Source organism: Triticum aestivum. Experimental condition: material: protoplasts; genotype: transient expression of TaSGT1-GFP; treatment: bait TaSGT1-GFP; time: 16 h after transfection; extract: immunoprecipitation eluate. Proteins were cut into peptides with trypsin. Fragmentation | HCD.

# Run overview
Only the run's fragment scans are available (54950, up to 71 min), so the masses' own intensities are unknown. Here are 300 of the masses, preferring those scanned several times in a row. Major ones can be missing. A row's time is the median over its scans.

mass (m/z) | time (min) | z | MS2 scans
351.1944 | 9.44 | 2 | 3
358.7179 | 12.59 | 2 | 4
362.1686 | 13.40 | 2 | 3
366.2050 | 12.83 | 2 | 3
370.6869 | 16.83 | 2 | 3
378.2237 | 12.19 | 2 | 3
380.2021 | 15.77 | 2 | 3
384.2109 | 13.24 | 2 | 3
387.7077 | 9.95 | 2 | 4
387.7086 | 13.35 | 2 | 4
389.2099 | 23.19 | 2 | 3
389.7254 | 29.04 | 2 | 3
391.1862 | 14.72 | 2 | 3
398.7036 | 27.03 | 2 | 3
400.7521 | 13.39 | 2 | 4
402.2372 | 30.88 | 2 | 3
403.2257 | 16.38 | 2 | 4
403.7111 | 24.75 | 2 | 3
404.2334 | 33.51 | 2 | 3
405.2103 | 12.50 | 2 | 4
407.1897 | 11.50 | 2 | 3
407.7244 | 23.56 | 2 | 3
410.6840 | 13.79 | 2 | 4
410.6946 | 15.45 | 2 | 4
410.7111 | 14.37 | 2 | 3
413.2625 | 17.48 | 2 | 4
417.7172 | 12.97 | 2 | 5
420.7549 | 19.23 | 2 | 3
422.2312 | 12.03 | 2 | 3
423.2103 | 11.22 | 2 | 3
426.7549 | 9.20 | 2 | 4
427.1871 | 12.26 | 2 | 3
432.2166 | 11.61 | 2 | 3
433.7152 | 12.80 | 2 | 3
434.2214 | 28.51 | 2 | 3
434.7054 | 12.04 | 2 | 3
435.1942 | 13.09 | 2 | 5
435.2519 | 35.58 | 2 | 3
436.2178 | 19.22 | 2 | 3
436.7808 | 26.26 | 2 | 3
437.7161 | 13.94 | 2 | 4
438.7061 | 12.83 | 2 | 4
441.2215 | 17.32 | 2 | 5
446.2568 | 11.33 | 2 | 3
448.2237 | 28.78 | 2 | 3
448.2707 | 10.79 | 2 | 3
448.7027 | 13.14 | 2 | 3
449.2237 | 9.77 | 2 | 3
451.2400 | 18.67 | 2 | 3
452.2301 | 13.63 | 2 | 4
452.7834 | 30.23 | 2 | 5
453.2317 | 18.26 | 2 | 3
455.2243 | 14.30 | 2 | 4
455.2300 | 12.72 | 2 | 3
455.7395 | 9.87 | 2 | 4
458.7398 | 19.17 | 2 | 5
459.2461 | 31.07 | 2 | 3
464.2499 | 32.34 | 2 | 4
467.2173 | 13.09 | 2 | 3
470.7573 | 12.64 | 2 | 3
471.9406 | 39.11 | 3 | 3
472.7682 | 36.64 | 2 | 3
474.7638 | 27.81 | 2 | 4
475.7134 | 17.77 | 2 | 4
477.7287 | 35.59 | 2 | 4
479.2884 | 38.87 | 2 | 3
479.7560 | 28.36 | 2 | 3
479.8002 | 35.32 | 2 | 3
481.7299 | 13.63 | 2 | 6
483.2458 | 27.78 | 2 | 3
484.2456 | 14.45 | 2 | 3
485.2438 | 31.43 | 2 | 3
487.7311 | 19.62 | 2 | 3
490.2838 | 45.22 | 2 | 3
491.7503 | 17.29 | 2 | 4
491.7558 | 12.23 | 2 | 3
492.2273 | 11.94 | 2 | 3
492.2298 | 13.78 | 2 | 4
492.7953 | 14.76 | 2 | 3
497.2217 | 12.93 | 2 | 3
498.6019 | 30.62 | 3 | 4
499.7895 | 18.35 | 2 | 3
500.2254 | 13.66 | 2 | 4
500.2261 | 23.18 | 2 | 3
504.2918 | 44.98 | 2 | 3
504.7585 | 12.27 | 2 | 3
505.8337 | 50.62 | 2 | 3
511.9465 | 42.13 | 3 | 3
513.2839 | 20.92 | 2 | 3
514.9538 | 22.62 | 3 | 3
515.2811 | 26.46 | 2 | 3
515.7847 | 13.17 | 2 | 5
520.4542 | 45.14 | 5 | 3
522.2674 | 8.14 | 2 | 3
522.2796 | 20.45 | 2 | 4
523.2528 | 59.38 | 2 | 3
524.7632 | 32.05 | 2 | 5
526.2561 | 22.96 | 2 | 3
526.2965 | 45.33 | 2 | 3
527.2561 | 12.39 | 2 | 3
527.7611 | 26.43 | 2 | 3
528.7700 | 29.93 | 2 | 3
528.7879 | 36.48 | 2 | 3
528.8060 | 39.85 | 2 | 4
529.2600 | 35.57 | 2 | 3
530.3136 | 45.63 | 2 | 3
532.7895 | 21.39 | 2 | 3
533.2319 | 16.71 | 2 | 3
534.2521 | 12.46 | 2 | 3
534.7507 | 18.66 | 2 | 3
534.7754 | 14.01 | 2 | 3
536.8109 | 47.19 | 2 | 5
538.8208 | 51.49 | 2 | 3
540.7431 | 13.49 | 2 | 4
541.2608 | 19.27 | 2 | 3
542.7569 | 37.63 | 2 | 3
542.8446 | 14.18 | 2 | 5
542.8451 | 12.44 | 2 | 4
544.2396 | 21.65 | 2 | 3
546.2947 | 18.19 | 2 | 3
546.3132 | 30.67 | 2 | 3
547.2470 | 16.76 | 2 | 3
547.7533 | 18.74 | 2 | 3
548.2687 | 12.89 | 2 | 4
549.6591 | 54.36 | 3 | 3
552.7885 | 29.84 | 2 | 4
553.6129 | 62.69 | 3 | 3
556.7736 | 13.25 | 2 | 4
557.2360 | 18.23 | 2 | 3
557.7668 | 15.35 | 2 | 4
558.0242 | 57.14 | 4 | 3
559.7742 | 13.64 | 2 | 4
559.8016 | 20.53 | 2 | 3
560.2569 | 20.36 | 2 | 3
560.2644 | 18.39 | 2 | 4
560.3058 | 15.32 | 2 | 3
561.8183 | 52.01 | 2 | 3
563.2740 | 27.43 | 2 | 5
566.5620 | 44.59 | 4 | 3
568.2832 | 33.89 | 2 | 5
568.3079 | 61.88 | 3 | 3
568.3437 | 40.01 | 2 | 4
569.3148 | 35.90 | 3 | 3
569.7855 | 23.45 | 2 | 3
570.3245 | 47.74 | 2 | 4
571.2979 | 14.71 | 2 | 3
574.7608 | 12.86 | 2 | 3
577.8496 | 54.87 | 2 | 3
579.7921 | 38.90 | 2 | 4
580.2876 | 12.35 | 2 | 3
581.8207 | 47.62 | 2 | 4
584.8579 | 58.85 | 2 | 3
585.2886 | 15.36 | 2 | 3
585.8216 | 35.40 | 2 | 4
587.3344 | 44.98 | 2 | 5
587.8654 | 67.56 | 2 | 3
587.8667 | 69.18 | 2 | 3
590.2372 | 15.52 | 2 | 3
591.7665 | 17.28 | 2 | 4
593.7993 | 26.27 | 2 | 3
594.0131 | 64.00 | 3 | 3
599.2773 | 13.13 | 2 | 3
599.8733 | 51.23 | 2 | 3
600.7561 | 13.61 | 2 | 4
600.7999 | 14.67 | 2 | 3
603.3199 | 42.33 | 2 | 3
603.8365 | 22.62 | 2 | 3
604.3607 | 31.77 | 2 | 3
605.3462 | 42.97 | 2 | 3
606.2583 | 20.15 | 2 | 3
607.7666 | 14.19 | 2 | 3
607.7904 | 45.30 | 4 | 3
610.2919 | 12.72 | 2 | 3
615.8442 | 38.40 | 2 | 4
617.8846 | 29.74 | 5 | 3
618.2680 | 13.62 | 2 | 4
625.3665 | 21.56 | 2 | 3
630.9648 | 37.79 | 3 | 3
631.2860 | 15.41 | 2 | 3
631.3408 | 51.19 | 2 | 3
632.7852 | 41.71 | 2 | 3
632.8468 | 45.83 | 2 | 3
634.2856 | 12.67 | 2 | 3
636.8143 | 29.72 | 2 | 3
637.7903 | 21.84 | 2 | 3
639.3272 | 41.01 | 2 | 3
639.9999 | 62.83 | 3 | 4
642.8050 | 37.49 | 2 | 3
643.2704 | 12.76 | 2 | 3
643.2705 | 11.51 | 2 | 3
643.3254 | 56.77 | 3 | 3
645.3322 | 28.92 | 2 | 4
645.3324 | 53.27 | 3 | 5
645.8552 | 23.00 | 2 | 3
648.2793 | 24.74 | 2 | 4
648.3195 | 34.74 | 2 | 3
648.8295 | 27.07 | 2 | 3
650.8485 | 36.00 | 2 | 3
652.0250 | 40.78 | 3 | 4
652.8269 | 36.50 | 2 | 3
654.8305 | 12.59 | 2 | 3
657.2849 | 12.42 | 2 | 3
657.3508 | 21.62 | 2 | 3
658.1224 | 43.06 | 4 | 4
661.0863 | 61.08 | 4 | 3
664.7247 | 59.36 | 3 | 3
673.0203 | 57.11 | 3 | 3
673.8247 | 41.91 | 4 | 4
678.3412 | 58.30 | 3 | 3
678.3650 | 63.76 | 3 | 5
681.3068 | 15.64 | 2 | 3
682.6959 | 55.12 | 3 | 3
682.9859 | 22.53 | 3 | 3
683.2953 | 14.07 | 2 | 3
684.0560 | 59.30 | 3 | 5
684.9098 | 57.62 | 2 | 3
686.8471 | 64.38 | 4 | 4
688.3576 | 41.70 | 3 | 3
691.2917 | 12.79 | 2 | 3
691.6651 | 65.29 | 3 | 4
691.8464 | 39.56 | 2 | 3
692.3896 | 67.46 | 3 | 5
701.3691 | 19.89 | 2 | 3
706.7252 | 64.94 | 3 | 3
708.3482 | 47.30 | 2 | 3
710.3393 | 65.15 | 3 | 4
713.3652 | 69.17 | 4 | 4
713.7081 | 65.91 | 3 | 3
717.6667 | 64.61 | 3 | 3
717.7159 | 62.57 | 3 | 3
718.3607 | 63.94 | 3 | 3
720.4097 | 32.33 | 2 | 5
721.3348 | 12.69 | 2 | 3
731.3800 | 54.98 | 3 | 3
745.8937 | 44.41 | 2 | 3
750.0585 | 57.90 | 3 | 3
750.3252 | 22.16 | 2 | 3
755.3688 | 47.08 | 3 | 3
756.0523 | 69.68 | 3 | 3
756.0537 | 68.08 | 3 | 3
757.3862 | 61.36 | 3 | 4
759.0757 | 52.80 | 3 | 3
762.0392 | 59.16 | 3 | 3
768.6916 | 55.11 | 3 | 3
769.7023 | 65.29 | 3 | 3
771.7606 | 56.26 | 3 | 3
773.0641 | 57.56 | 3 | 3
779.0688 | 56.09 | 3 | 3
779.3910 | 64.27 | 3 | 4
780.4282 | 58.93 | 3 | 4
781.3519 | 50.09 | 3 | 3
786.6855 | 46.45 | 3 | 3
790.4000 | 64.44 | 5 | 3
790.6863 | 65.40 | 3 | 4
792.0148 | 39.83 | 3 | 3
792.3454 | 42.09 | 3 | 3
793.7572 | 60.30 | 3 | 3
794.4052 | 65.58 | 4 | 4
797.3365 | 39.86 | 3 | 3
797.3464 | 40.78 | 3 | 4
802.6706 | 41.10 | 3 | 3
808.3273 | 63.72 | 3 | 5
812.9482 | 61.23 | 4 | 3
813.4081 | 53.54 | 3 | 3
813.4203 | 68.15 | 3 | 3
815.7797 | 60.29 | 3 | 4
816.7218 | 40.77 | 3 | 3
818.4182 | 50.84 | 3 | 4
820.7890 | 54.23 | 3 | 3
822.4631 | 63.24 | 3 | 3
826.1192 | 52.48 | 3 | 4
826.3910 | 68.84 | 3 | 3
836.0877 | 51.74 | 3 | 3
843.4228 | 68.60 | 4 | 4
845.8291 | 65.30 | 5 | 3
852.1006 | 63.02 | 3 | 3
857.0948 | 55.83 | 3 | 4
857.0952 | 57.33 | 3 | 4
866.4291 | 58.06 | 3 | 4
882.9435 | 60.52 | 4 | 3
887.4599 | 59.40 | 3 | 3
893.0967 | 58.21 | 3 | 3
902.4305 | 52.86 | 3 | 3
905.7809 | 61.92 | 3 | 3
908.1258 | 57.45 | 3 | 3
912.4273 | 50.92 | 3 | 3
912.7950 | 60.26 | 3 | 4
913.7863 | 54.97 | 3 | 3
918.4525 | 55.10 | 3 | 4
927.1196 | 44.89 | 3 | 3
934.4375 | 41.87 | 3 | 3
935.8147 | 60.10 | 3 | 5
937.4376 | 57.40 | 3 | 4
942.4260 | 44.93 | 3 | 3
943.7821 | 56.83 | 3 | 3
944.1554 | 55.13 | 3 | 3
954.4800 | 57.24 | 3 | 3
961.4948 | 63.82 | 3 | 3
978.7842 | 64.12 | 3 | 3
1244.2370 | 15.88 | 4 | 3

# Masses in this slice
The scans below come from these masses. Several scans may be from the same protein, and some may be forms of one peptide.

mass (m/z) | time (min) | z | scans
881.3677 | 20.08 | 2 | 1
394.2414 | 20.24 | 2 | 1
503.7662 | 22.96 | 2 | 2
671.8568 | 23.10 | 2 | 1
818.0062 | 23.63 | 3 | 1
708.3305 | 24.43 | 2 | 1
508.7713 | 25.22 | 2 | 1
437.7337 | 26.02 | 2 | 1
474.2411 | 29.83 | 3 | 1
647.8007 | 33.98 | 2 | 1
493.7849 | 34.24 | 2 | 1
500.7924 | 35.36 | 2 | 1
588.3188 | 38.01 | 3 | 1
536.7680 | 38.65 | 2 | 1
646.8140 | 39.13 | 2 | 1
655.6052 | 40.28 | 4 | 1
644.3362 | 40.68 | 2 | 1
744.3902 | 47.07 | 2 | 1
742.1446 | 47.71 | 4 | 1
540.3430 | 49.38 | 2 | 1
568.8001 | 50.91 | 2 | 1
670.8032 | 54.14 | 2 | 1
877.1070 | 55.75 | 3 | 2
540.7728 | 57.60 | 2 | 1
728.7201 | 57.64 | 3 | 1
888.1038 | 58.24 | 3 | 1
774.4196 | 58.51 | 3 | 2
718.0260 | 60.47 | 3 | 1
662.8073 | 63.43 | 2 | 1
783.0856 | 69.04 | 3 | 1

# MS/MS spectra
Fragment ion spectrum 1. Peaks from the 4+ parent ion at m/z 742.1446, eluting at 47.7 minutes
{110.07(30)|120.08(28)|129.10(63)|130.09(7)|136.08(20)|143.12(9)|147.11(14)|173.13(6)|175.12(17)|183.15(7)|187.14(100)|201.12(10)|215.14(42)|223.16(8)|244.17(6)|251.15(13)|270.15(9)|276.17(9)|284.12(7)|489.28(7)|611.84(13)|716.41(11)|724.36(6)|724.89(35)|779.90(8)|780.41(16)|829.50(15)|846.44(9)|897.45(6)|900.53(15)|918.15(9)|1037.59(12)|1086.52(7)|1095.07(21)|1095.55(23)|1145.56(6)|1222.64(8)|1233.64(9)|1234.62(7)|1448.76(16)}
Sequences that fit:
#1 TIVTSFKPADITDQPEGGAHALNINSLR - highly likely, 90%
Protein: Clu domain-containing protein (LOC123079246, A0A3B6GZM3)
Fragment matches:
{110.07(30) imm H|120.08(28) imm F|129.10(63) ?|130.09(7) ?|136.08(20) ?|143.12(9) ?|147.11(14) ?|173.13(6) internal-VT-CO|175.12(17) y(1)|183.15(7) ?|187.14(100) a(2)|201.12(10) internal-VT|215.14(42) b(2)|223.16(8) ?|244.17(6) ?|251.15(13) ?|270.15(9) ?|276.17(9) internal-FK|284.12(7) internal-PAD|489.28(7) y(4)|611.84(13) y(12)^2+|716.41(11) y(6)|724.36(6) ?|724.89(35) y(14)^2+|779.90(8) y(15)-H2O^2+|780.41(16) y(15)-NH3^2+|829.50(15) y(7)|846.44(9) y(16)^2+|897.45(6) ?|900.53(15) y(8)|918.15(9) ?|1037.59(12) y(9)|1086.52(7) y(21)-NH3^2+|1095.07(21) y(21)^2+|1095.55(23) ?|1145.56(6) ?|1222.64(8) ?|1233.64(9) ?|1234.62(7) ?|1448.76(16) y(14)}

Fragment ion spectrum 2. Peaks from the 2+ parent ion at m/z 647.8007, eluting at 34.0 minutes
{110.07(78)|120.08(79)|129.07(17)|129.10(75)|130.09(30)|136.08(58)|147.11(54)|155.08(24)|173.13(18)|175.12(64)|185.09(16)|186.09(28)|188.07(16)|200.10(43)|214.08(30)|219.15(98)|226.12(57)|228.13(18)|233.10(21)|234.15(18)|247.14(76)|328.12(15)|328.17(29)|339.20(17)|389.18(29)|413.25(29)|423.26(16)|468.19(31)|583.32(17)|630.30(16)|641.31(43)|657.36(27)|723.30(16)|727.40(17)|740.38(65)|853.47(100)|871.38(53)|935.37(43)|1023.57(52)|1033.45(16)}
Sequences that fit:
#1 FVLPDNADM[Oxidation]EK - highly likely, 90%
Protein: a variant or close relative of Small heat shock protein 17.3 kDa (HSP17.3, H6UG30)
Fragment matches:
{110.07(78) ?|120.08(79) imm F|129.07(17) ?|129.10(75) y(1)-H2O|130.09(30) y(1)-NH3|136.08(58) ?|147.11(54) y(1)|155.08(24) ?|173.13(18) ?|175.12(64) ?|185.09(16) ?|186.09(28) ?|188.07(16) ?|200.10(43) ?|214.08(30) ?|219.15(98) a(2)|226.12(57) ?|228.13(18) ?|233.10(21) ?|234.15(18) ?|247.14(76) b(2)|328.12(15) ?|328.17(29) ?|339.20(17) ?|389.18(29) ?|413.25(29) ?|423.26(16) ?|468.19(31) y(8)^2+|583.32(17) ?|630.30(16) ?|641.31(43) ?|657.36(27) ?|723.30(16) y(6)|727.40(17) ?|740.38(65) ?|853.47(100) ?|871.38(53) y(8)-CH4SO|935.37(43) y(8)|1023.57(52) ?|1033.45(16) ?}

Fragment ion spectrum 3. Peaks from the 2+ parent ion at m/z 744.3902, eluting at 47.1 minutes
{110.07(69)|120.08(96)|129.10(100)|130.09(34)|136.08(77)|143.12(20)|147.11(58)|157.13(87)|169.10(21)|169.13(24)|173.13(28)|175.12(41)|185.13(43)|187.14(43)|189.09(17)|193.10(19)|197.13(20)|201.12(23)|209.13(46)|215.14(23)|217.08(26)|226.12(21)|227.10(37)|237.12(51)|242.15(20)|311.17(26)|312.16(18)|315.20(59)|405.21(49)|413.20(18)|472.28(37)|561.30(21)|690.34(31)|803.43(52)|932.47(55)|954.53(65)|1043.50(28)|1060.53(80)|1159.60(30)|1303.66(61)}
Sequences that fit: unknown

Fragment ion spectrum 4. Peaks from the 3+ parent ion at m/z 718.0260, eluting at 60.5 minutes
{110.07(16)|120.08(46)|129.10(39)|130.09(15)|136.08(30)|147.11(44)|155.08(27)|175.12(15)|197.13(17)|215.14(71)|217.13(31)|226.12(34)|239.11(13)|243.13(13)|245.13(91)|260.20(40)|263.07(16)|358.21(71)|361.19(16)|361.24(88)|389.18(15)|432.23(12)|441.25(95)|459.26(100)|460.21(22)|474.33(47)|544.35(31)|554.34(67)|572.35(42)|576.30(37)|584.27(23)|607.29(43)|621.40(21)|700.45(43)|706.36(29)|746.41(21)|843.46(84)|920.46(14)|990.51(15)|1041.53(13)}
Sequences that fit:
#1 ELPGAYAFVVDM[Oxidation]PGLGSGDIK - highly likely, 90%
Protein: Small heat shock protein 17.3 kDa (HSP17.3, H6UG30)
Fragment matches:
{110.07(16) ?|120.08(46) imm F|129.10(39) y(1)-H2O|130.09(15) y(1)-NH3|136.08(30) imm Y|147.11(44) y(1)|155.08(27) ?|175.12(15) ?|197.13(17) ?|215.14(71) a(2)|217.13(31) ?|226.12(34) internal-PGA|239.11(13) ?|243.13(13) b(2)|245.13(91) ?|260.20(40) y(2)|263.07(16) ?|358.21(71) ?|361.19(16) ?|361.24(88) ?|389.18(15) internal-PGAY|432.23(12) ?|441.25(95) ?|459.26(100) ?|460.21(22) ?|474.33(47) ?|544.35(31) ?|554.34(67) ?|572.35(42) ?|576.30(37) y(6)|584.27(23) ?|607.29(43) internal-PGAYAF|621.40(21) ?|700.45(43) ?|706.36(29) ?|746.41(21) y(8)|843.46(84) y(9)|920.46(14) ?|990.51(15) ?|1041.53(13) y(11)-CH4SO}

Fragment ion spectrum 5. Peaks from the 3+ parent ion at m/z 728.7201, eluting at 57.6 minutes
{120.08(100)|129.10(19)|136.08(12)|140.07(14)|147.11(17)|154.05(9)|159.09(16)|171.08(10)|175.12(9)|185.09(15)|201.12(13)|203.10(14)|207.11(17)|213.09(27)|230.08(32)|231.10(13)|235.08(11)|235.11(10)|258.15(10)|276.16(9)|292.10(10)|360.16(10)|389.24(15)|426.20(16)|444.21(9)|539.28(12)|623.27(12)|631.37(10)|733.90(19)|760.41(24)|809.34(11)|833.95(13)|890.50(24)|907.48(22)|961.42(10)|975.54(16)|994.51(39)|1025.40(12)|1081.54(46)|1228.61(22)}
Sequences that fit:
#1 SM[Oxidation]GILTVGIVTTPFSFEGRR - highly likely, 90%
Fragment matches:
{120.08(100) imm F|129.10(19) ?|136.08(12) ?|140.07(14) ?|147.11(17) ?|154.05(9) ?|159.09(16) ?|171.08(10) b(2)-CH4SO|175.12(9) y(1)|185.09(15) ?|201.12(13) ?|203.10(14) ?|207.11(17) ?|213.09(27) ?|230.08(32) ?|231.10(13) ?|235.08(11) b(2)|235.11(10) ?|258.15(10) internal-TVG|276.16(9) ?|292.10(10) b(3)|360.16(10) ?|389.24(15) ?|426.20(16) ?|444.21(9) ?|539.28(12) ?|623.27(12) ?|631.37(10) ?|733.90(19) y(13)^2+|760.41(24) ?|809.34(11) ?|833.95(13) y(15)^2+|890.50(24) y(16)^2+|907.48(22) ?|961.42(10) ?|975.54(16) y(18)^2+|994.51(39) ?|1025.40(12) ?|1081.54(46) ?|1228.61(22) ?}

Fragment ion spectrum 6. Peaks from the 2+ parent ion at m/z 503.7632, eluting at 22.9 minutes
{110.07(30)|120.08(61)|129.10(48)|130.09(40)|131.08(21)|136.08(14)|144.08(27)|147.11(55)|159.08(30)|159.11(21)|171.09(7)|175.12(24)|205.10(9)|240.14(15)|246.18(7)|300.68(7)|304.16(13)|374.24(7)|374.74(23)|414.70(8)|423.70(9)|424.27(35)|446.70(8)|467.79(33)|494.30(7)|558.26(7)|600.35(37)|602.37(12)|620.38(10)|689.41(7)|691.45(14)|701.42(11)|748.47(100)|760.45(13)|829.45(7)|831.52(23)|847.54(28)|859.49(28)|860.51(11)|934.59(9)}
Sequences that fit: unknown

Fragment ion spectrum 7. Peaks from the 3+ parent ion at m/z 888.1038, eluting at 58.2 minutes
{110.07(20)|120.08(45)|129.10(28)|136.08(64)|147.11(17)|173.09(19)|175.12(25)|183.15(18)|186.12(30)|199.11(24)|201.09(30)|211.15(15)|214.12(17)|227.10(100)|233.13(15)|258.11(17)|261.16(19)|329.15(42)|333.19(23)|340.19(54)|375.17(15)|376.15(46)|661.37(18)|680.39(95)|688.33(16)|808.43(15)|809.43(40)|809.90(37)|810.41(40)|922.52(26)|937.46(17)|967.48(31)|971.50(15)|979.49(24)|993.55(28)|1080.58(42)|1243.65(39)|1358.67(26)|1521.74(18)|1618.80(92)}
Sequences that fit: none found

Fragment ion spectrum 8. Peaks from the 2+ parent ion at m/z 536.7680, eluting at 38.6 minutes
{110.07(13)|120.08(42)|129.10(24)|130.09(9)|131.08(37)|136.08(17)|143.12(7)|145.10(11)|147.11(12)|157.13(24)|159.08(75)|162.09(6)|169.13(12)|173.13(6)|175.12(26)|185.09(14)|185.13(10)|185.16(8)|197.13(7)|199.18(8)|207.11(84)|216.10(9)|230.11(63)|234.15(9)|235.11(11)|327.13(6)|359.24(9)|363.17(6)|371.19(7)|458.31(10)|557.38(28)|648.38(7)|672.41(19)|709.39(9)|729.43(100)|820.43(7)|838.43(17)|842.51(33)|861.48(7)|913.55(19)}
Sequences that fit:
#1 SFETNFLSK - more likely than not, 80%
#2 anything else - less likely, 20%
Protein: DNA-(apurinic or apyrimidinic site) endonuclease (LOC123062317, A0A3B6EL19), if the peptide is right
Fragment matches:
{110.07(13) ?|120.08(42) imm F|129.10(24) y(1)-H2O|130.09(9) y(1)-NH3|131.08(37) ?|136.08(17) ?|143.12(7) ?|145.10(11) ?|147.11(12) y(1)|157.13(24) ?|159.08(75) ?|162.09(6) ?|169.13(12) ?|173.13(6) ?|175.12(26) ?|185.09(14) ?|185.13(10) ?|185.16(8) ?|197.13(7) ?|199.18(8) ?|207.11(84) a(2)|216.10(9) ?|230.11(63) ?|234.15(9) y(2)|235.11(11) b(2)|327.13(6) ?|359.24(9) ?|363.17(6) internal-TNF|371.19(7) ?|458.31(10) ?|557.38(28) ?|648.38(7) ?|672.41(19) ?|709.39(9) y(6)|729.43(100) ?|820.43(7) y(7)-H2O|838.43(17) y(7)|842.51(33) ?|861.48(7) ?|913.55(19) ?}

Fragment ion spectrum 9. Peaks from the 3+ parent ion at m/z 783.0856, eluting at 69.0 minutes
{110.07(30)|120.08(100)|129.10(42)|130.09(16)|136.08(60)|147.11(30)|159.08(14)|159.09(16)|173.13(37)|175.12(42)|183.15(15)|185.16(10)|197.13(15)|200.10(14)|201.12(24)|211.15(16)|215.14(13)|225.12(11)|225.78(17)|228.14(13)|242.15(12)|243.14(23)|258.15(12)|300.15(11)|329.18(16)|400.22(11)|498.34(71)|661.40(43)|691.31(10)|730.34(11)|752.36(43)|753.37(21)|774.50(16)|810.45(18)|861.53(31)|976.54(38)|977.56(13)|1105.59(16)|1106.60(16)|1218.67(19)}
Sequences that fit:
#1 SLQALEGVAMELEDSLYPLLR - about even, 45%
#2 SIQALEGVAMELEDSLYPLLR - about even, 45%
Protein: malate dehydrogenase (NADP(+)) (LOC123154897, A0A3B6U6V8)
Fragment matches, taking the likeliest candidate:
{110.07(30) ?|120.08(100) ?|129.10(42) ?|130.09(16) ?|136.08(60) imm Y|147.11(30) ?|159.08(14) ?|159.09(16) ?|173.13(37) a(2)|175.12(42) y(1)|183.15(15) internal-PL-CO|185.16(10) ?|197.13(15) ?|200.10(14) internal-QA|201.12(24) b(2)|211.15(16) internal-PL|215.14(13) internal-LE-CO|225.12(11) internal-LE-H2O|225.78(17) ?|228.14(13) internal-GVA|242.15(12) internal-LQ|243.14(23) internal-LE|258.15(12) ?|300.15(11) ?|329.18(16) b(3)|400.22(11) b(4)|498.34(71) y(4)|661.40(43) y(5)|691.31(10) ?|730.34(11) ?|752.36(43) ?|753.37(21) ?|774.50(16) y(6)|810.45(18) ?|861.53(31) y(7)|976.54(38) y(8)|977.56(13) ?|1105.59(16) y(9)|1106.60(16) y(9) M+1|1218.67(19) y(10)}

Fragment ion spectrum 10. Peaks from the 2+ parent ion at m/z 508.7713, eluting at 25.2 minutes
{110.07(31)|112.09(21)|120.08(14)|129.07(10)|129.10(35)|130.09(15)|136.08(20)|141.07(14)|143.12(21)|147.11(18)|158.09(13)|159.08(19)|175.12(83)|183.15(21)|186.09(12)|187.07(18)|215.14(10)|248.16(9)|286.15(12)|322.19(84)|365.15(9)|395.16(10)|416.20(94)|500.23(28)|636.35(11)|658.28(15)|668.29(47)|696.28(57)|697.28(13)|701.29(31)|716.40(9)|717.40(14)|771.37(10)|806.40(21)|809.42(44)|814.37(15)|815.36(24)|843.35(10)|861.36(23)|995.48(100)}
Sequences that fit: unidentified

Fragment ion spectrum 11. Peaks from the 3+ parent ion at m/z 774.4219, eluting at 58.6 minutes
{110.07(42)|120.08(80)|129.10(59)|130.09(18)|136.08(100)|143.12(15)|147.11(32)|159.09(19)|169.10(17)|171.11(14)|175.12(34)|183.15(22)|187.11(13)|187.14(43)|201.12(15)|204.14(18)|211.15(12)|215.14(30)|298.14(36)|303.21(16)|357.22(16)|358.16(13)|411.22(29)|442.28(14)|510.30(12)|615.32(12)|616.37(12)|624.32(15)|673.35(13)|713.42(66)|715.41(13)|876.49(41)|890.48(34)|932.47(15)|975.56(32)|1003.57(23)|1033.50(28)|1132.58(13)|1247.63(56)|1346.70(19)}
Sequences that fit:
#1 TLTAVHD[Dehydrated]GILEDVVYPAEIVGK - about even, 40%
#2 TLT[Dehydrated]AVHDGILEDVVYPAEIVGK - less likely, 20%
#3 TLT[Dehydrated]AVHDGLLEDVVYPAEIVGK - less likely, 20%
#4 anything else - less likely, 20%
Protein: 40S ribosomal protein S7 (LOC123092417, Q5I7K2)
Fragment matches, taking the likeliest candidate:
{110.07(42) imm H|120.08(80) ?|129.10(59) y(1)-H2O|130.09(18) y(1)-NH3|136.08(100) imm Y|143.12(15) internal-AV-CO|147.11(32) y(1)|159.09(19) ?|169.10(17) internal-PA|171.11(14) internal-AV|175.12(34) ?|183.15(22) ?|187.11(13) y(2)-NH3|187.14(43) a(2)|201.12(15) ?|204.14(18) y(2)|211.15(12) ?|215.14(30) b(2)|298.14(36) internal-PAE|303.21(16) y(3)|357.22(16) y(7)^2+|358.16(13) internal-LED|411.22(29) internal-PAEI|442.28(14) ?|510.30(12) internal-PAEIV|615.32(12) b(12)-H2O^2+|616.37(12) y(6)|624.32(15) b(12)^2+|673.35(13) ?|713.42(66) y(7)|715.41(13) ?|876.49(41) y(8)|890.48(34) b(9)|932.47(15) ?|975.56(32) y(9)|1003.57(23) b(10)|1033.50(28) ?|1132.58(13) ?|1247.63(56) b(12)|1346.70(19) b(13)}

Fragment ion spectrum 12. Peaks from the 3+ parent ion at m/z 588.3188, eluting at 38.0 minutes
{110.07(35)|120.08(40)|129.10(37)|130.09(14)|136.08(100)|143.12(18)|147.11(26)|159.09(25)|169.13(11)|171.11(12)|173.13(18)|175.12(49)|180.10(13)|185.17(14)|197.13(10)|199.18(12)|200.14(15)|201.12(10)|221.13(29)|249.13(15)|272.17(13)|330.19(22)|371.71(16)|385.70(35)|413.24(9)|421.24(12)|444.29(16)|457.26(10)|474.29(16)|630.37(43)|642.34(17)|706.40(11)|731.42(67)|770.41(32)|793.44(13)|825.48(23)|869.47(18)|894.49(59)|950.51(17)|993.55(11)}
Sequences that fit:
#1 IM[Oxidation]RPQQVYTGVWLR - almost certain, 99%
Protein: Citrate synthase (LOC123123023, A0A3B6MYE4)
Fragment matches:
{110.07(35) ?|120.08(40) ?|129.10(37) ?|130.09(14) ?|136.08(100) imm Y|143.12(18) ?|147.11(26) ?|159.09(25) imm W|169.13(11) ?|171.11(12) ?|173.13(18) ?|175.12(49) y(1)|180.10(13) ?|185.17(14) ?|197.13(10) b(2)-CH4SO|199.18(12) ?|200.14(15) ?|201.12(10) ?|221.13(29) ?|249.13(15) ?|272.17(13) ?|330.19(22) ?|371.71(16) ?|385.70(35) b(6)^2+|413.24(9) ?|421.24(12) ?|444.29(16) ?|457.26(10) y(3)-NH3|474.29(16) y(3)|630.37(43) y(5)|642.34(17) b(5)|706.40(11) b(6)-CH4SO|731.42(67) y(6)|770.41(32) b(6)|793.44(13) ?|825.48(23) ?|869.47(18) b(7)|894.49(59) y(7)|950.51(17) ?|993.55(11) y(8)}

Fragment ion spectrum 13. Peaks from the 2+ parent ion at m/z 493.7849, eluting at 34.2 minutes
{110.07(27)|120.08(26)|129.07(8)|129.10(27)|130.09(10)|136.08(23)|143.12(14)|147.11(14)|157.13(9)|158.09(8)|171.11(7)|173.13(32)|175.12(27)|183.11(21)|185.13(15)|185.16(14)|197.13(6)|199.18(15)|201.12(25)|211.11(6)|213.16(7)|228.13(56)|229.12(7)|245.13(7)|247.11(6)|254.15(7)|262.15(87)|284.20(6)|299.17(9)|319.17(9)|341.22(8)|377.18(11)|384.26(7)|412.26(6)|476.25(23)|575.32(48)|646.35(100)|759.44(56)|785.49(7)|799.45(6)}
Sequences that fit:
#1 AGVLAVVDSR - almost certain, 99%
Protein: Citrate synthase (LOC123123023, A0A3B6MYE4)
Fragment matches:
{110.07(27) ?|120.08(26) ?|129.07(8) b(2)|129.10(27) ?|130.09(10) ?|136.08(23) ?|143.12(14) internal-AV-CO|147.11(14) ?|157.13(9) internal-LA-CO|158.09(8) y(1)-NH3|171.11(7) internal-AV|173.13(32) ?|175.12(27) y(1)|183.11(21) ?|185.13(15) internal-LA|185.16(14) internal-VL-CO|197.13(6) ?|199.18(15) ?|201.12(25) ?|211.11(6) ?|213.16(7) internal-VL|228.13(56) b(3)|229.12(7) ?|245.13(7) y(2)-NH3|247.11(6) ?|254.15(7) ?|262.15(87) y(2)|284.20(6) internal-VLA|299.17(9) ?|319.17(9) ?|341.22(8) b(4)|377.18(11) y(3)|384.26(7) a(5)|412.26(6) b(5)|476.25(23) y(4)|575.32(48) y(5)|646.35(100) y(6)|759.44(56) y(7)|785.49(7) ?|799.45(6) ?}

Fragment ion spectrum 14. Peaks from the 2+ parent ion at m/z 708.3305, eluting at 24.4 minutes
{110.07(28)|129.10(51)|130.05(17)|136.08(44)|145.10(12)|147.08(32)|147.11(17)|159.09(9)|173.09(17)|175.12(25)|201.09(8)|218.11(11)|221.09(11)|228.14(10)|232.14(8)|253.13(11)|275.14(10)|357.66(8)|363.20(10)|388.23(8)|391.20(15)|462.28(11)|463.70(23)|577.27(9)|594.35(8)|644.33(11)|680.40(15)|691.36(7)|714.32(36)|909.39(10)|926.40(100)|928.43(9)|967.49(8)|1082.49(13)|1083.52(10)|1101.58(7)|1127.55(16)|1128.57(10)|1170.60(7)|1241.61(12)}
Sequences that fit:
#1 YGLGVPDHDTEGR - almost certain, 99%
Protein: DNA-(apurinic or apyrimidinic site) endonuclease (LOC123062317, A0A3B6EL19)
Fragment matches:
{110.07(28) imm H|129.10(51) ?|130.05(17) ?|136.08(44) imm Y|145.10(12) ?|147.08(32) ?|147.11(17) ?|159.09(9) ?|173.09(17) ?|175.12(25) y(1)|201.09(8) ?|218.11(11) ?|221.09(11) b(2)|228.14(10) internal-GLG|232.14(8) y(2)|253.13(11) ?|275.14(10) ?|357.66(8) y(6)^2+|363.20(10) a(4)|388.23(8) ?|391.20(15) b(4)|462.28(11) ?|463.70(23) y(8)^2+|577.27(9) y(5)|594.35(8) ?|644.33(11) ?|680.40(15) ?|691.36(7) ?|714.32(36) y(6)|909.39(10) y(8)-NH3|926.40(100) y(8)|928.43(9) ?|967.49(8) ?|1082.49(13) y(10)|1083.52(10) ?|1101.58(7) ?|1127.55(16) ?|1128.57(10) ?|1170.60(7) ?|1241.61(12) ?}

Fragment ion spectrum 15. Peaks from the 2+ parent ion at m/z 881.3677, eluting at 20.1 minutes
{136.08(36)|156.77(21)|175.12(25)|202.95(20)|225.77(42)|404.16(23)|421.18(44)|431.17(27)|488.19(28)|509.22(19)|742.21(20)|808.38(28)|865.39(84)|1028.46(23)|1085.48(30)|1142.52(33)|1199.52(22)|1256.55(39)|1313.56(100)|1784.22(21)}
Sequences that fit:
#1 GGGGGYGGGGGYGGGGGYGGQR - highly likely, 90%
Protein: Single-stranded nucleic acid binding protein (whGRP-1, A0A9R1HCP3)
Fragment matches:
{136.08(36) imm Y|156.77(21) ?|175.12(25) y(1)|202.95(20) ?|225.77(42) ?|404.16(23) ?|421.18(44) ?|431.17(27) b(6)-H2O|488.19(28) b(7)-H2O|509.22(19) ?|742.21(20) ?|808.38(28) y(9)|865.39(84) y(10)|1028.46(23) y(11)|1085.48(30) y(12)|1142.52(33) y(13)|1199.52(22) y(14)|1256.55(39) y(15)|1313.56(100) y(16)|1784.22(21) ?}

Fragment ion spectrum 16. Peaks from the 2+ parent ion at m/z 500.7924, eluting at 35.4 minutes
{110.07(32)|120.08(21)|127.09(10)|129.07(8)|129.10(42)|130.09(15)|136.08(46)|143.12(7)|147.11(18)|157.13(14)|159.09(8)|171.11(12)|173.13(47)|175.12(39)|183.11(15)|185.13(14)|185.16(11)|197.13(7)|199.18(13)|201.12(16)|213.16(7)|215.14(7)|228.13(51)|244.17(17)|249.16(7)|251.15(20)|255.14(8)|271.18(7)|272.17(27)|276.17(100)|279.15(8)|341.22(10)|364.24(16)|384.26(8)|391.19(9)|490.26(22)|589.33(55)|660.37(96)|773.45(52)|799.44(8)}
Sequences that fit:
#1 AGVLAVVDTR - almost certain, 99%
Protein: a variant or close relative of Citrate synthase (LOC123123023, A0A3B6MYE4)
Fragment matches:
{110.07(32) ?|120.08(21) ?|127.09(10) ?|129.07(8) b(2)|129.10(42) ?|130.09(15) ?|136.08(46) ?|143.12(7) internal-AV-CO|147.11(18) ?|157.13(14) internal-LA-CO|159.09(8) ?|171.11(12) internal-AV|173.13(47) ?|175.12(39) y(1)|183.11(15) ?|185.13(14) internal-LA|185.16(11) internal-VL-CO|197.13(7) ?|199.18(13) ?|201.12(16) ?|213.16(7) internal-VL|215.14(7) ?|228.13(51) b(3)|244.17(17) ?|249.16(7) ?|251.15(20) ?|255.14(8) ?|271.18(7) ?|272.17(27) ?|276.17(100) y(2)|279.15(8) ?|341.22(10) b(4)|364.24(16) ?|384.26(8) ?|391.19(9) y(3)|490.26(22) y(4)|589.33(55) y(5)|660.37(96) y(6)|773.45(52) y(7)|799.44(8) ?}

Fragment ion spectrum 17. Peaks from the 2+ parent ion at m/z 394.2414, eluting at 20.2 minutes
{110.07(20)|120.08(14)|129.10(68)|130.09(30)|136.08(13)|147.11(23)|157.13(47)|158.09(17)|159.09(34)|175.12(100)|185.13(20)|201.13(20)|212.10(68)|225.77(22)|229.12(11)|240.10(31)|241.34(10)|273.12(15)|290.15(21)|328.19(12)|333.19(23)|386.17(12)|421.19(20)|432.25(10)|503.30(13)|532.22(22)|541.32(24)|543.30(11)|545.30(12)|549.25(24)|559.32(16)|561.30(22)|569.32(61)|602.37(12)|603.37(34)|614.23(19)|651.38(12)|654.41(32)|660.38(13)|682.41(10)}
Sequences that fit: no peptide assigned

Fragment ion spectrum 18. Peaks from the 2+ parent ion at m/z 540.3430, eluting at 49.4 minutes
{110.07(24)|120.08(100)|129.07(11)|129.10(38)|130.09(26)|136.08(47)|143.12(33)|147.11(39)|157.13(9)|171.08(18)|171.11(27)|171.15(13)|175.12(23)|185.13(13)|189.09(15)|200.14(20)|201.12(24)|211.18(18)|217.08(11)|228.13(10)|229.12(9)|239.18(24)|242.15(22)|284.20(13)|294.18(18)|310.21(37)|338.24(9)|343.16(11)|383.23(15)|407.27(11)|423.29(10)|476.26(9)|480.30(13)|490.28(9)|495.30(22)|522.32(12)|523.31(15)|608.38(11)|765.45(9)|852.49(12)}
Sequences that fit: no confident match

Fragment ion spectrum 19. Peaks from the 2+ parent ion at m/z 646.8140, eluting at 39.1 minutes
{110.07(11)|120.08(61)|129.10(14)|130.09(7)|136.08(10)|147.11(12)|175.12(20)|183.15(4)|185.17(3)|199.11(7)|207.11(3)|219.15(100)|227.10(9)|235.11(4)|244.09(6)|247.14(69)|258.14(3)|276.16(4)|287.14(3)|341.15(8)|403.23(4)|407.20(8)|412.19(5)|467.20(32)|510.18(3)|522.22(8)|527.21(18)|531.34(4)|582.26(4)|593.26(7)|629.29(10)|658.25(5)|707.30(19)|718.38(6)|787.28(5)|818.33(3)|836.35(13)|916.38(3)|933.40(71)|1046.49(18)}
Sequences that fit:
#1 FVLPENADMEK - almost certain, 99%
Protein: Small heat shock protein 17.3 kDa (HSP17.3, H6UG30)
Fragment matches:
{110.07(11) ?|120.08(61) imm F|129.10(14) y(1)-H2O|130.09(7) y(1)-NH3|136.08(10) ?|147.11(12) y(1)|175.12(20) ?|183.15(4) ?|185.17(3) ?|199.11(7) internal-PE-CO|207.11(3) ?|219.15(100) a(2)|227.10(9) internal-PE|235.11(4) ?|244.09(6) internal-EN|247.14(69) b(2)|258.14(3) y(2)-H2O|276.16(4) y(2)|287.14(3) ?|341.15(8) internal-PEN|403.23(4) ?|407.20(8) y(3)|412.19(5) ?|467.20(32) y(8)^2+|510.18(3) ?|522.22(8) y(4)|527.21(18) internal-PENAD|531.34(4) ?|582.26(4) ?|593.26(7) y(5)|629.29(10) ?|658.25(5) internal-PENADM|707.30(19) y(6)|718.38(6) ?|787.28(5) ?|818.33(3) y(7)-H2O|836.35(13) y(7)|916.38(3) y(8)-NH3|933.40(71) y(8)|1046.49(18) y(9)}

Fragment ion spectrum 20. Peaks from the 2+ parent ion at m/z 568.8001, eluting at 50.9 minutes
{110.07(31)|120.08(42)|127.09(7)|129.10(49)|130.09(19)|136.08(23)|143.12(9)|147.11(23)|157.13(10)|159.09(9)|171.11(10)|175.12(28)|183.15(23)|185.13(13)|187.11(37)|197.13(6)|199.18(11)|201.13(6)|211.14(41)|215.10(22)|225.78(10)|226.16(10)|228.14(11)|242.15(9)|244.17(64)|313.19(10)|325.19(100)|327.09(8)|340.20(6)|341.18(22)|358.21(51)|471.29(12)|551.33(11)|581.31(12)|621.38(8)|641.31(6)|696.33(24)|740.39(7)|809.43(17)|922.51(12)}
Sequences that fit:
#1 DVLLDSAFTR - almost certain, 99%
Protein: Clu domain-containing protein (LOC123079246, A0A3B6GZM3)
Fragment matches:
{110.07(31) ?|120.08(42) imm F|127.09(7) ?|129.10(49) ?|130.09(19) ?|136.08(23) ?|143.12(9) ?|147.11(23) ?|157.13(10) ?|159.09(9) ?|171.11(10) ?|175.12(28) y(1)|183.15(23) ?|185.13(13) ?|187.11(37) a(2)|197.13(6) ?|199.18(11) ?|201.13(6) ?|211.14(41) ?|215.10(22) b(2)|225.78(10) ?|226.16(10) ?|228.14(11) ?|242.15(9) ?|244.17(64) ?|313.19(10) ?|325.19(100) ?|327.09(8) ?|340.20(6) ?|341.18(22) ?|358.21(51) ?|471.29(12) ?|551.33(11) ?|581.31(12) y(5)|621.38(8) ?|641.31(6) ?|696.33(24) y(6)|740.39(7) ?|809.43(17) y(7)|922.51(12) y(8)}

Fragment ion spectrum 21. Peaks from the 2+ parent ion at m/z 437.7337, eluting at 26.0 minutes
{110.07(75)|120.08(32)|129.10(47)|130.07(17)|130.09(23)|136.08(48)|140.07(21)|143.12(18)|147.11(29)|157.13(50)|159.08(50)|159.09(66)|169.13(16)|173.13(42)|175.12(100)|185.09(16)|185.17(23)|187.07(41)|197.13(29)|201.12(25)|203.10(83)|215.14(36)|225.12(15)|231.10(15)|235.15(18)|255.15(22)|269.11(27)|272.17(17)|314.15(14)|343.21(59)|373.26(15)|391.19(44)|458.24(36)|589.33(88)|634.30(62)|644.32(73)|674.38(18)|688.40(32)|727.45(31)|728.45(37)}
Sequences that fit:
#1 DAVSEVVR - highly likely, 95%
Protein: NADP-dependent glyceraldehyde-3-phosphate dehydrogenase (GAPN, Q8LK61)
Fragment matches:
{110.07(75) ?|120.08(32) ?|129.10(47) ?|130.07(17) ?|130.09(23) ?|136.08(48) ?|140.07(21) ?|143.12(18) ?|147.11(29) ?|157.13(50) ?|159.08(50) a(2)|159.09(66) ?|169.13(16) ?|173.13(42) ?|175.12(100) y(1)|185.09(16) ?|185.17(23) ?|187.07(41) b(2)|197.13(29) ?|201.12(25) ?|203.10(83) ?|215.14(36) ?|225.12(15) ?|231.10(15) ?|235.15(18) ?|255.15(22) ?|269.11(27) ?|272.17(17) ?|314.15(14) ?|343.21(59) ?|373.26(15) y(3)|391.19(44) ?|458.24(36) ?|589.33(88) y(5)|634.30(62) ?|644.32(73) ?|674.38(18) ?|688.40(32) y(6)|727.45(31) ?|728.45(37) ?}

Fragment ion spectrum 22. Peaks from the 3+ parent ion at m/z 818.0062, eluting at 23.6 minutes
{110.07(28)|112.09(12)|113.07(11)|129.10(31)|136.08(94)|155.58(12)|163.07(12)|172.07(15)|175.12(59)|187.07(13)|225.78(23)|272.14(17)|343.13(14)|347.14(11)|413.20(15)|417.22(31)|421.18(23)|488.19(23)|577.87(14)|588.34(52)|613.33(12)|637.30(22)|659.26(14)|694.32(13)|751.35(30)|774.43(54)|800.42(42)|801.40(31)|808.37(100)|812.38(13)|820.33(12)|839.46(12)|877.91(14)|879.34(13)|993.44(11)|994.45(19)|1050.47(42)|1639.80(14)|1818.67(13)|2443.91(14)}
Sequences that fit:
#1 GGGGGYGGGGGYGGGGGGYGGQGGGGYGGQR - highly likely, 90%
Protein: Single-stranded nucleic acid binding protein (whGRP-1, A0A9R1HCP3)
Fragment matches:
{110.07(28) ?|112.09(12) imm R-NH3|113.07(11) ?|129.10(31) ?|136.08(94) imm Y|155.58(12) ?|163.07(12) ?|172.07(15) b(3)|175.12(59) y(1)|187.07(13) ?|225.78(23) ?|272.14(17) ?|343.13(14) ?|347.14(11) ?|413.20(15) ?|417.22(31) y(4)|421.18(23) ?|488.19(23) b(7)-H2O|577.87(14) ?|588.34(52) ?|613.33(12) ?|637.30(22) y(6)|659.26(14) b(10)-H2O|694.32(13) y(7)|751.35(30) y(8)|774.43(54) ?|800.42(42) ?|801.40(31) ?|808.37(100) y(9)|812.38(13) ?|820.33(12) ?|839.46(12) ?|877.91(14) ?|879.34(13) b(12)-H2O|993.44(11) y(11)|994.45(19) ?|1050.47(42) y(12)|1639.80(14) ?|1818.67(13) ?|2443.91(14) ?}

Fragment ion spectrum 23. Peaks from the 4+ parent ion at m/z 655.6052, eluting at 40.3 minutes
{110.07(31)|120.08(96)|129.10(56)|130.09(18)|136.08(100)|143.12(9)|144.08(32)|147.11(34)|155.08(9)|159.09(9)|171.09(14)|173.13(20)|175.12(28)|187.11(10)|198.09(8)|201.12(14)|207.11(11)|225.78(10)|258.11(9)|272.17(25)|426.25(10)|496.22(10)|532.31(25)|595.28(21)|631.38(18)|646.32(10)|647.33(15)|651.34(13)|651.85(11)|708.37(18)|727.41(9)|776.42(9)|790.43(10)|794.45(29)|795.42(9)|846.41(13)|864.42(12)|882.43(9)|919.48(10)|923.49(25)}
Sequences that fit: unassigned

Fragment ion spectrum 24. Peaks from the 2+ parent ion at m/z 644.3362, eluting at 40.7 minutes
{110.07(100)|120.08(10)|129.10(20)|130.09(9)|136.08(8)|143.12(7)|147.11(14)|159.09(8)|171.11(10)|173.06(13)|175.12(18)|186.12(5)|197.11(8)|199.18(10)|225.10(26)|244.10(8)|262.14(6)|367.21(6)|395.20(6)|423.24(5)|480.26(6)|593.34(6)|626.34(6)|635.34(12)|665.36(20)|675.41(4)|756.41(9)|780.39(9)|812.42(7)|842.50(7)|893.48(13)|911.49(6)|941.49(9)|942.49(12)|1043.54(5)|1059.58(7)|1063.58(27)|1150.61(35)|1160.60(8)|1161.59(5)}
Sequences that fit:
#1 HSGIIDIEFTR - almost certain, 99%
Protein: Uncharacterized protein (CFC21_011873, A0A9R1DNT9)
Fragment matches:
{110.07(100) imm H|120.08(10) imm F|129.10(20) ?|130.09(9) ?|136.08(8) ?|143.12(7) internal-GI-CO|147.11(14) ?|159.09(8) ?|171.11(10) internal-GI|173.06(13) ?|175.12(18) y(1)|186.12(5) ?|197.11(8) a(2)|199.18(10) ?|225.10(26) b(2)|244.10(8) ?|262.14(6) ?|367.21(6) a(4)|395.20(6) b(4)|423.24(5) y(3)|480.26(6) ?|593.34(6) ?|626.34(6) ?|635.34(12) p-H2O^2+|665.36(20) y(5)|675.41(4) ?|756.41(9) ?|780.39(9) y(6)|812.42(7) ?|842.50(7) ?|893.48(13) y(7)|911.49(6) ?|941.49(9) ?|942.49(12) ?|1043.54(5) ?|1059.58(7) ?|1063.58(27) y(9)|1150.61(35) y(10)|1160.60(8) ?|1161.59(5) ?}

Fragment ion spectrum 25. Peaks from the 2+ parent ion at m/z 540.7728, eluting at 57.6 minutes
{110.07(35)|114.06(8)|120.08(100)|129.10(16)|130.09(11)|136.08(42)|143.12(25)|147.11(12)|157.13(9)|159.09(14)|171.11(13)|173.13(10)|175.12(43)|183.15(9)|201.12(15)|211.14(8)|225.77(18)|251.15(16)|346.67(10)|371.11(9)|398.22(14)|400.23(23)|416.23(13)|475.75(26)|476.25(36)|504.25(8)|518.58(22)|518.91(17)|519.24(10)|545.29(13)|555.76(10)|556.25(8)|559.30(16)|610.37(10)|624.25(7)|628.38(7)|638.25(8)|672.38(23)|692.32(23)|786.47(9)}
Sequences that fit: unassigned

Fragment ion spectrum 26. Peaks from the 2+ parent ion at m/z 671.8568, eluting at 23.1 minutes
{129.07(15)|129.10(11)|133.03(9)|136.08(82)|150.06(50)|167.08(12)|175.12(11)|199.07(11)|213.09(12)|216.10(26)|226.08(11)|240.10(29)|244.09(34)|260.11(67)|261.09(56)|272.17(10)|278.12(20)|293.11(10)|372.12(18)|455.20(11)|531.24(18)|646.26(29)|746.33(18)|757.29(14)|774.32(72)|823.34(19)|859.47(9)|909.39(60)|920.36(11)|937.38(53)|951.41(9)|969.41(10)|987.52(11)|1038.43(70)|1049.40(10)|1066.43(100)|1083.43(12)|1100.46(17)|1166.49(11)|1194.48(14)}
Sequences that fit:
#1 QQVQGTLAAEAAR - about even, 55%
#2 anything else - about even, 45%
Protein: malate dehydrogenase (NADP(+)) (LOC123154897, A0A3B6U6V8), if the peptide is right
Fragment matches:
{129.07(15) ?|129.10(11) ?|133.03(9) ?|136.08(82) ?|150.06(50) ?|167.08(12) ?|175.12(11) y(1)|199.07(11) ?|213.09(12) ?|216.10(26) ?|226.08(11) ?|240.10(29) b(2)-NH3|244.09(34) ?|260.11(67) ?|261.09(56) ?|272.17(10) ?|278.12(20) ?|293.11(10) ?|372.12(18) ?|455.20(11) ?|531.24(18) ?|646.26(29) ?|746.33(18) ?|757.29(14) ?|774.32(72) ?|823.34(19) ?|859.47(9) y(9)|909.39(60) ?|920.36(11) ?|937.38(53) ?|951.41(9) ?|969.41(10) ?|987.52(11) y(10)|1038.43(70) ?|1049.40(10) ?|1066.43(100) ?|1083.43(12) ?|1100.46(17) ?|1166.49(11) ?|1194.48(14) ?}

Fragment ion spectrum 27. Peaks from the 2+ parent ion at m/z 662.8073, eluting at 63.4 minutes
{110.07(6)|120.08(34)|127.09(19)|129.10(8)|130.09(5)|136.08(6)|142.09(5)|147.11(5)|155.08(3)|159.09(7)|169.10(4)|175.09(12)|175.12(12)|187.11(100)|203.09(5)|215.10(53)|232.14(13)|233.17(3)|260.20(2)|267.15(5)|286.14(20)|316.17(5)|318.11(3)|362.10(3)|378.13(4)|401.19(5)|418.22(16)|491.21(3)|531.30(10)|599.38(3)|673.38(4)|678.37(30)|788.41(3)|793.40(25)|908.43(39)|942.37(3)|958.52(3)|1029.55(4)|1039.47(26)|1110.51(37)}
Sequences that fit:
#1 DVAMDDFLWGR - highly likely, 90%
Protein: malate dehydrogenase (NADP(+)) (LOC123154897, A0A3B6U6V8)
Fragment matches:
{110.07(6) ?|120.08(34) imm F|127.09(19) ?|129.10(8) ?|130.09(5) ?|136.08(6) ?|142.09(5) ?|147.11(5) ?|155.08(3) ?|159.09(7) imm W|169.10(4) ?|175.09(12) internal-AM-CO|175.12(12) y(1)|187.11(100) a(2)|203.09(5) internal-AM|215.10(53) b(2)|232.14(13) y(2)|233.17(3) ?|260.20(2) ?|267.15(5) ?|286.14(20) b(3)|316.17(5) ?|318.11(3) internal-AMD|362.10(3) internal-MDD|378.13(4) internal-DDF|401.19(5) y(3)-NH3|418.22(16) y(3)|491.21(3) internal-DDFL|531.30(10) y(4)|599.38(3) ?|673.38(4) ?|678.37(30) y(5)|788.41(3) ?|793.40(25) y(6)|908.43(39) y(7)|942.37(3) ?|958.52(3) ?|1029.55(4) ?|1039.47(26) y(8)|1110.51(37) y(9)}

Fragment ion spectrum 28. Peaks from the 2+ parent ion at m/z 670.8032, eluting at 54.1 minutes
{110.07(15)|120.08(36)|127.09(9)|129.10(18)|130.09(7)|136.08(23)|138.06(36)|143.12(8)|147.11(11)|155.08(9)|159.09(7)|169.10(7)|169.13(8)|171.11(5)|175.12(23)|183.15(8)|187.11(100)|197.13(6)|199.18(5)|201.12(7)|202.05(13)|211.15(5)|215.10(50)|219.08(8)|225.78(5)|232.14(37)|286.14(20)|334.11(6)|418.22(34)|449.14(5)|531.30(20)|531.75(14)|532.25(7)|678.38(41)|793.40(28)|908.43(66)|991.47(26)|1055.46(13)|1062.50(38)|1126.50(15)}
Relative to scan 27, this peptide measures about 15.99 Da heavier. The peaks in common include that scan's b(3), y(1), y(2), y(3), y(4), y(5), y(6) and y(7). Shifted by that mass: scan 27's y(8) to 1055.46, y(9) to 1126.50.
Sequences that fit:
#1 DVAM[Oxidation]DDFLWGR - almost certain, 99%
Protein: malate dehydrogenase (NADP(+)) (LOC123154897, A0A3B6U6V8)
Fragment matches:
{110.07(15) ?|120.08(36) imm F|127.09(9) ?|129.10(18) ?|130.09(7) ?|136.08(23) ?|138.06(36) ?|143.12(8) internal-VA-CO|147.11(11) ?|155.08(9) ?|159.09(7) imm W|169.10(7) ?|169.13(8) ?|171.11(5) internal-VA|175.12(23) y(1)|183.15(8) ?|187.11(100) a(2)|197.13(6) ?|199.18(5) ?|201.12(7) ?|202.05(13) ?|211.15(5) ?|215.10(50) b(2)|219.08(8) internal-AM[Oxidation]|225.78(5) ?|232.14(37) y(2)|286.14(20) b(3)|334.11(6) internal-AM[Oxidation]D|418.22(34) y(3)|449.14(5) ?|531.30(20) y(4)|531.75(14) ?|532.25(7) ?|678.38(41) y(5)|793.40(28) y(6)|908.43(66) y(7)|991.47(26) y(8)-CH4SO|1055.46(13) y(8)|1062.50(38) y(9)-CH4SO|1126.50(15) y(9)}

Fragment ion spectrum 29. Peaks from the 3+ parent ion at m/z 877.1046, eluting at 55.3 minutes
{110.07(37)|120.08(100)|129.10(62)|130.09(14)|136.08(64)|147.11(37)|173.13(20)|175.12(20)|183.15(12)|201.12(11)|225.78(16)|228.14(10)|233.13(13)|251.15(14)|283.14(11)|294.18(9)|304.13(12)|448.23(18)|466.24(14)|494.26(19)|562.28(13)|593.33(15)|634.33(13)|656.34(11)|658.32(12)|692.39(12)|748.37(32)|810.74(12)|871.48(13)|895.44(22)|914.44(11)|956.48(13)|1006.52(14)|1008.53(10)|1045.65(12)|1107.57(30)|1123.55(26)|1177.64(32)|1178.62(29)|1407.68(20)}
Sequences that fit: no confident match

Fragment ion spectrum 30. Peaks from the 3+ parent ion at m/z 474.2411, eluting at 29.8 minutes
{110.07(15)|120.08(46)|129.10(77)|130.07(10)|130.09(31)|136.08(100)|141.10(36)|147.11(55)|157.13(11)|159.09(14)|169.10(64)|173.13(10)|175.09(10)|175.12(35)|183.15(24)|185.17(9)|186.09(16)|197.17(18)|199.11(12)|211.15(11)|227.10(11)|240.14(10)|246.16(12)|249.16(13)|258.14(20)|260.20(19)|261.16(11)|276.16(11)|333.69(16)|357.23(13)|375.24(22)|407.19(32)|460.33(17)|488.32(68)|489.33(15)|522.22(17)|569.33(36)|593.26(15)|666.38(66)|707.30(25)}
Compared with scan 19, this peptide measures about 128.09 Da heavier. Recurring here: scan 19's y(1), y(2), y(3), y(4), y(5) and y(6). Moved by the same mass: that scan's b(2) to 375.24 (b(3) here).
Sequences that fit:
#1 KFVLPENADMEK - almost certain, 99%
Protein: Small heat shock protein 17.3 kDa (HSP17.3, H6UG30)
Fragment matches:
{110.07(15) ?|120.08(46) imm F|129.10(77) y(1)-H2O|130.07(10) ?|130.09(31) y(1)-NH3|136.08(100) ?|141.10(36) ?|147.11(55) y(1)|157.13(11) ?|159.09(14) ?|169.10(64) ?|173.13(10) ?|175.09(10) ?|175.12(35) ?|183.15(24) ?|185.17(9) ?|186.09(16) ?|197.17(18) ?|199.11(12) ?|211.15(11) ?|227.10(11) ?|240.14(10) ?|246.16(12) ?|249.16(13) ?|258.14(20) y(2)-H2O|260.20(19) ?|261.16(11) ?|276.16(11) y(2)|333.69(16) ?|357.23(13) b(3)-H2O|375.24(22) b(3)|407.19(32) y(3)|460.33(17) a(4)|488.32(68) b(4)|489.33(15) ?|522.22(17) y(4)|569.33(36) ?|593.26(15) y(5)|666.38(66) ?|707.30(25) y(6)}

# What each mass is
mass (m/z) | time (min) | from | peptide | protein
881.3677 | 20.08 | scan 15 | GGGGGYGGGGGYGGGGGYGGQR | whGRP-1
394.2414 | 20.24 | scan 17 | unassigned | -
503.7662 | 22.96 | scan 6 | unassigned | -
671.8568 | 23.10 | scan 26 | QQVQGTLAAEAAR (uncertain) | malate dehydrogenase (NADP(+)) (A0A3B6U6V8), if the peptide is right
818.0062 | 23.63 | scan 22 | GGGGGYGGGGGYGGGGGGYGGQGGGGYGGQR | whGRP-1
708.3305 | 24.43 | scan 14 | YGLGVPDHDTEGR | DNA-(apurinic or apyrimidinic site) endonuclease (A0A3B6EL19)
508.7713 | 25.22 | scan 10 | unassigned | -
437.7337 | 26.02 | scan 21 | DAVSEVVR | GAPN
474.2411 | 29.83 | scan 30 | KFVLPENADMEK | HSP17.3
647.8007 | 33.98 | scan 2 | FVLPDNADM[Oxidation]EK | a variant or close relative of HSP17.3
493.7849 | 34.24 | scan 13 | AGVLAVVDSR | Citrate synthase (A0A3B6MYE4)
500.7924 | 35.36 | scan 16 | AGVLAVVDTR | a variant or close relative of Citrate synthase (A0A3B6MYE4)
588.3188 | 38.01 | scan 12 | IM[Oxidation]RPQQVYTGVWLR | Citrate synthase (A0A3B6MYE4)
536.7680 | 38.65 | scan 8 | SFETNFLSK (uncertain) | DNA-(apurinic or apyrimidinic site) endonuclease (A0A3B6EL19), if the peptide is right
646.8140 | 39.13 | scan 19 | FVLPENADMEK | HSP17.3
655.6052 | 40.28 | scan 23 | unassigned | -
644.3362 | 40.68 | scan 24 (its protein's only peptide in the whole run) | HSGIIDIEFTR | Uncharacterized protein (A0A9R1DNT9) (rests on one peptide)
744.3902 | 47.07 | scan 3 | unassigned | -
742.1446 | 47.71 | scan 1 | TIVTSFKPADITDQPEGGAHALNINSLR | Clu domain-containing protein (A0A3B6GZM3)
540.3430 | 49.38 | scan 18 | unassigned | -
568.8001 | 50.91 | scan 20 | DVLLDSAFTR | Clu domain-containing protein (A0A3B6GZM3)
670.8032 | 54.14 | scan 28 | DVAM[Oxidation]DDFLWGR | malate dehydrogenase (NADP(+)) (A0A3B6U6V8)
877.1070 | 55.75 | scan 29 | unassigned | -
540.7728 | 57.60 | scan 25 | unassigned | -
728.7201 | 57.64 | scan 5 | SM[Oxidation]GILTVGIVTTPFSFEGRR | -
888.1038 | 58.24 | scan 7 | unassigned | -
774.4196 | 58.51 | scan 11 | TLTAVHD[Dehydrated]GILEDVVYPAEIVGK (site uncertain) | 40S ribosomal protein S7 (Q5I7K2)
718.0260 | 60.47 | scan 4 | ELPGAYAFVVDM[Oxidation]PGLGSGDIK | HSP17.3
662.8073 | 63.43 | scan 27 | DVAMDDFLWGR | malate dehydrogenase (NADP(+)) (A0A3B6U6V8)
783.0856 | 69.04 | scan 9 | SLQALEGVAMELEDSLYPLLR (I or L uncertain) | malate dehydrogenase (NADP(+)) (A0A3B6U6V8)

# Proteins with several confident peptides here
- Scans 1 and 20: 2 peptides of Clu domain-containing protein (LOC123079246, A0A3B6GZM3). These scans cover residues 500-527 and 689-698 of its 1935 residues.
- Scans 2, 4, 19 and 30: 4 peptides of Small heat shock protein 17.3 kDa (HSP17.3, H6UG30) or of its close relatives.
- Scans 9, 27 and 28: 2 peptides of malate dehydrogenase (NADP(+)) (LOC123154897, A0A3B6U6V8). These scans cover residues 130-150 and 383-393 of its 431 residues. Scan 26 may belong here too.
- Scans 12, 13 and 16: 3 peptides of Citrate synthase (LOC123123023, A0A3B6MYE4) or of its close relatives.
- Scans 15 and 22: 2 peptides of Single-stranded nucleic acid binding protein (whGRP-1, A0A9R1HCP3). These scans cover residues 102-154 of its 167 residues.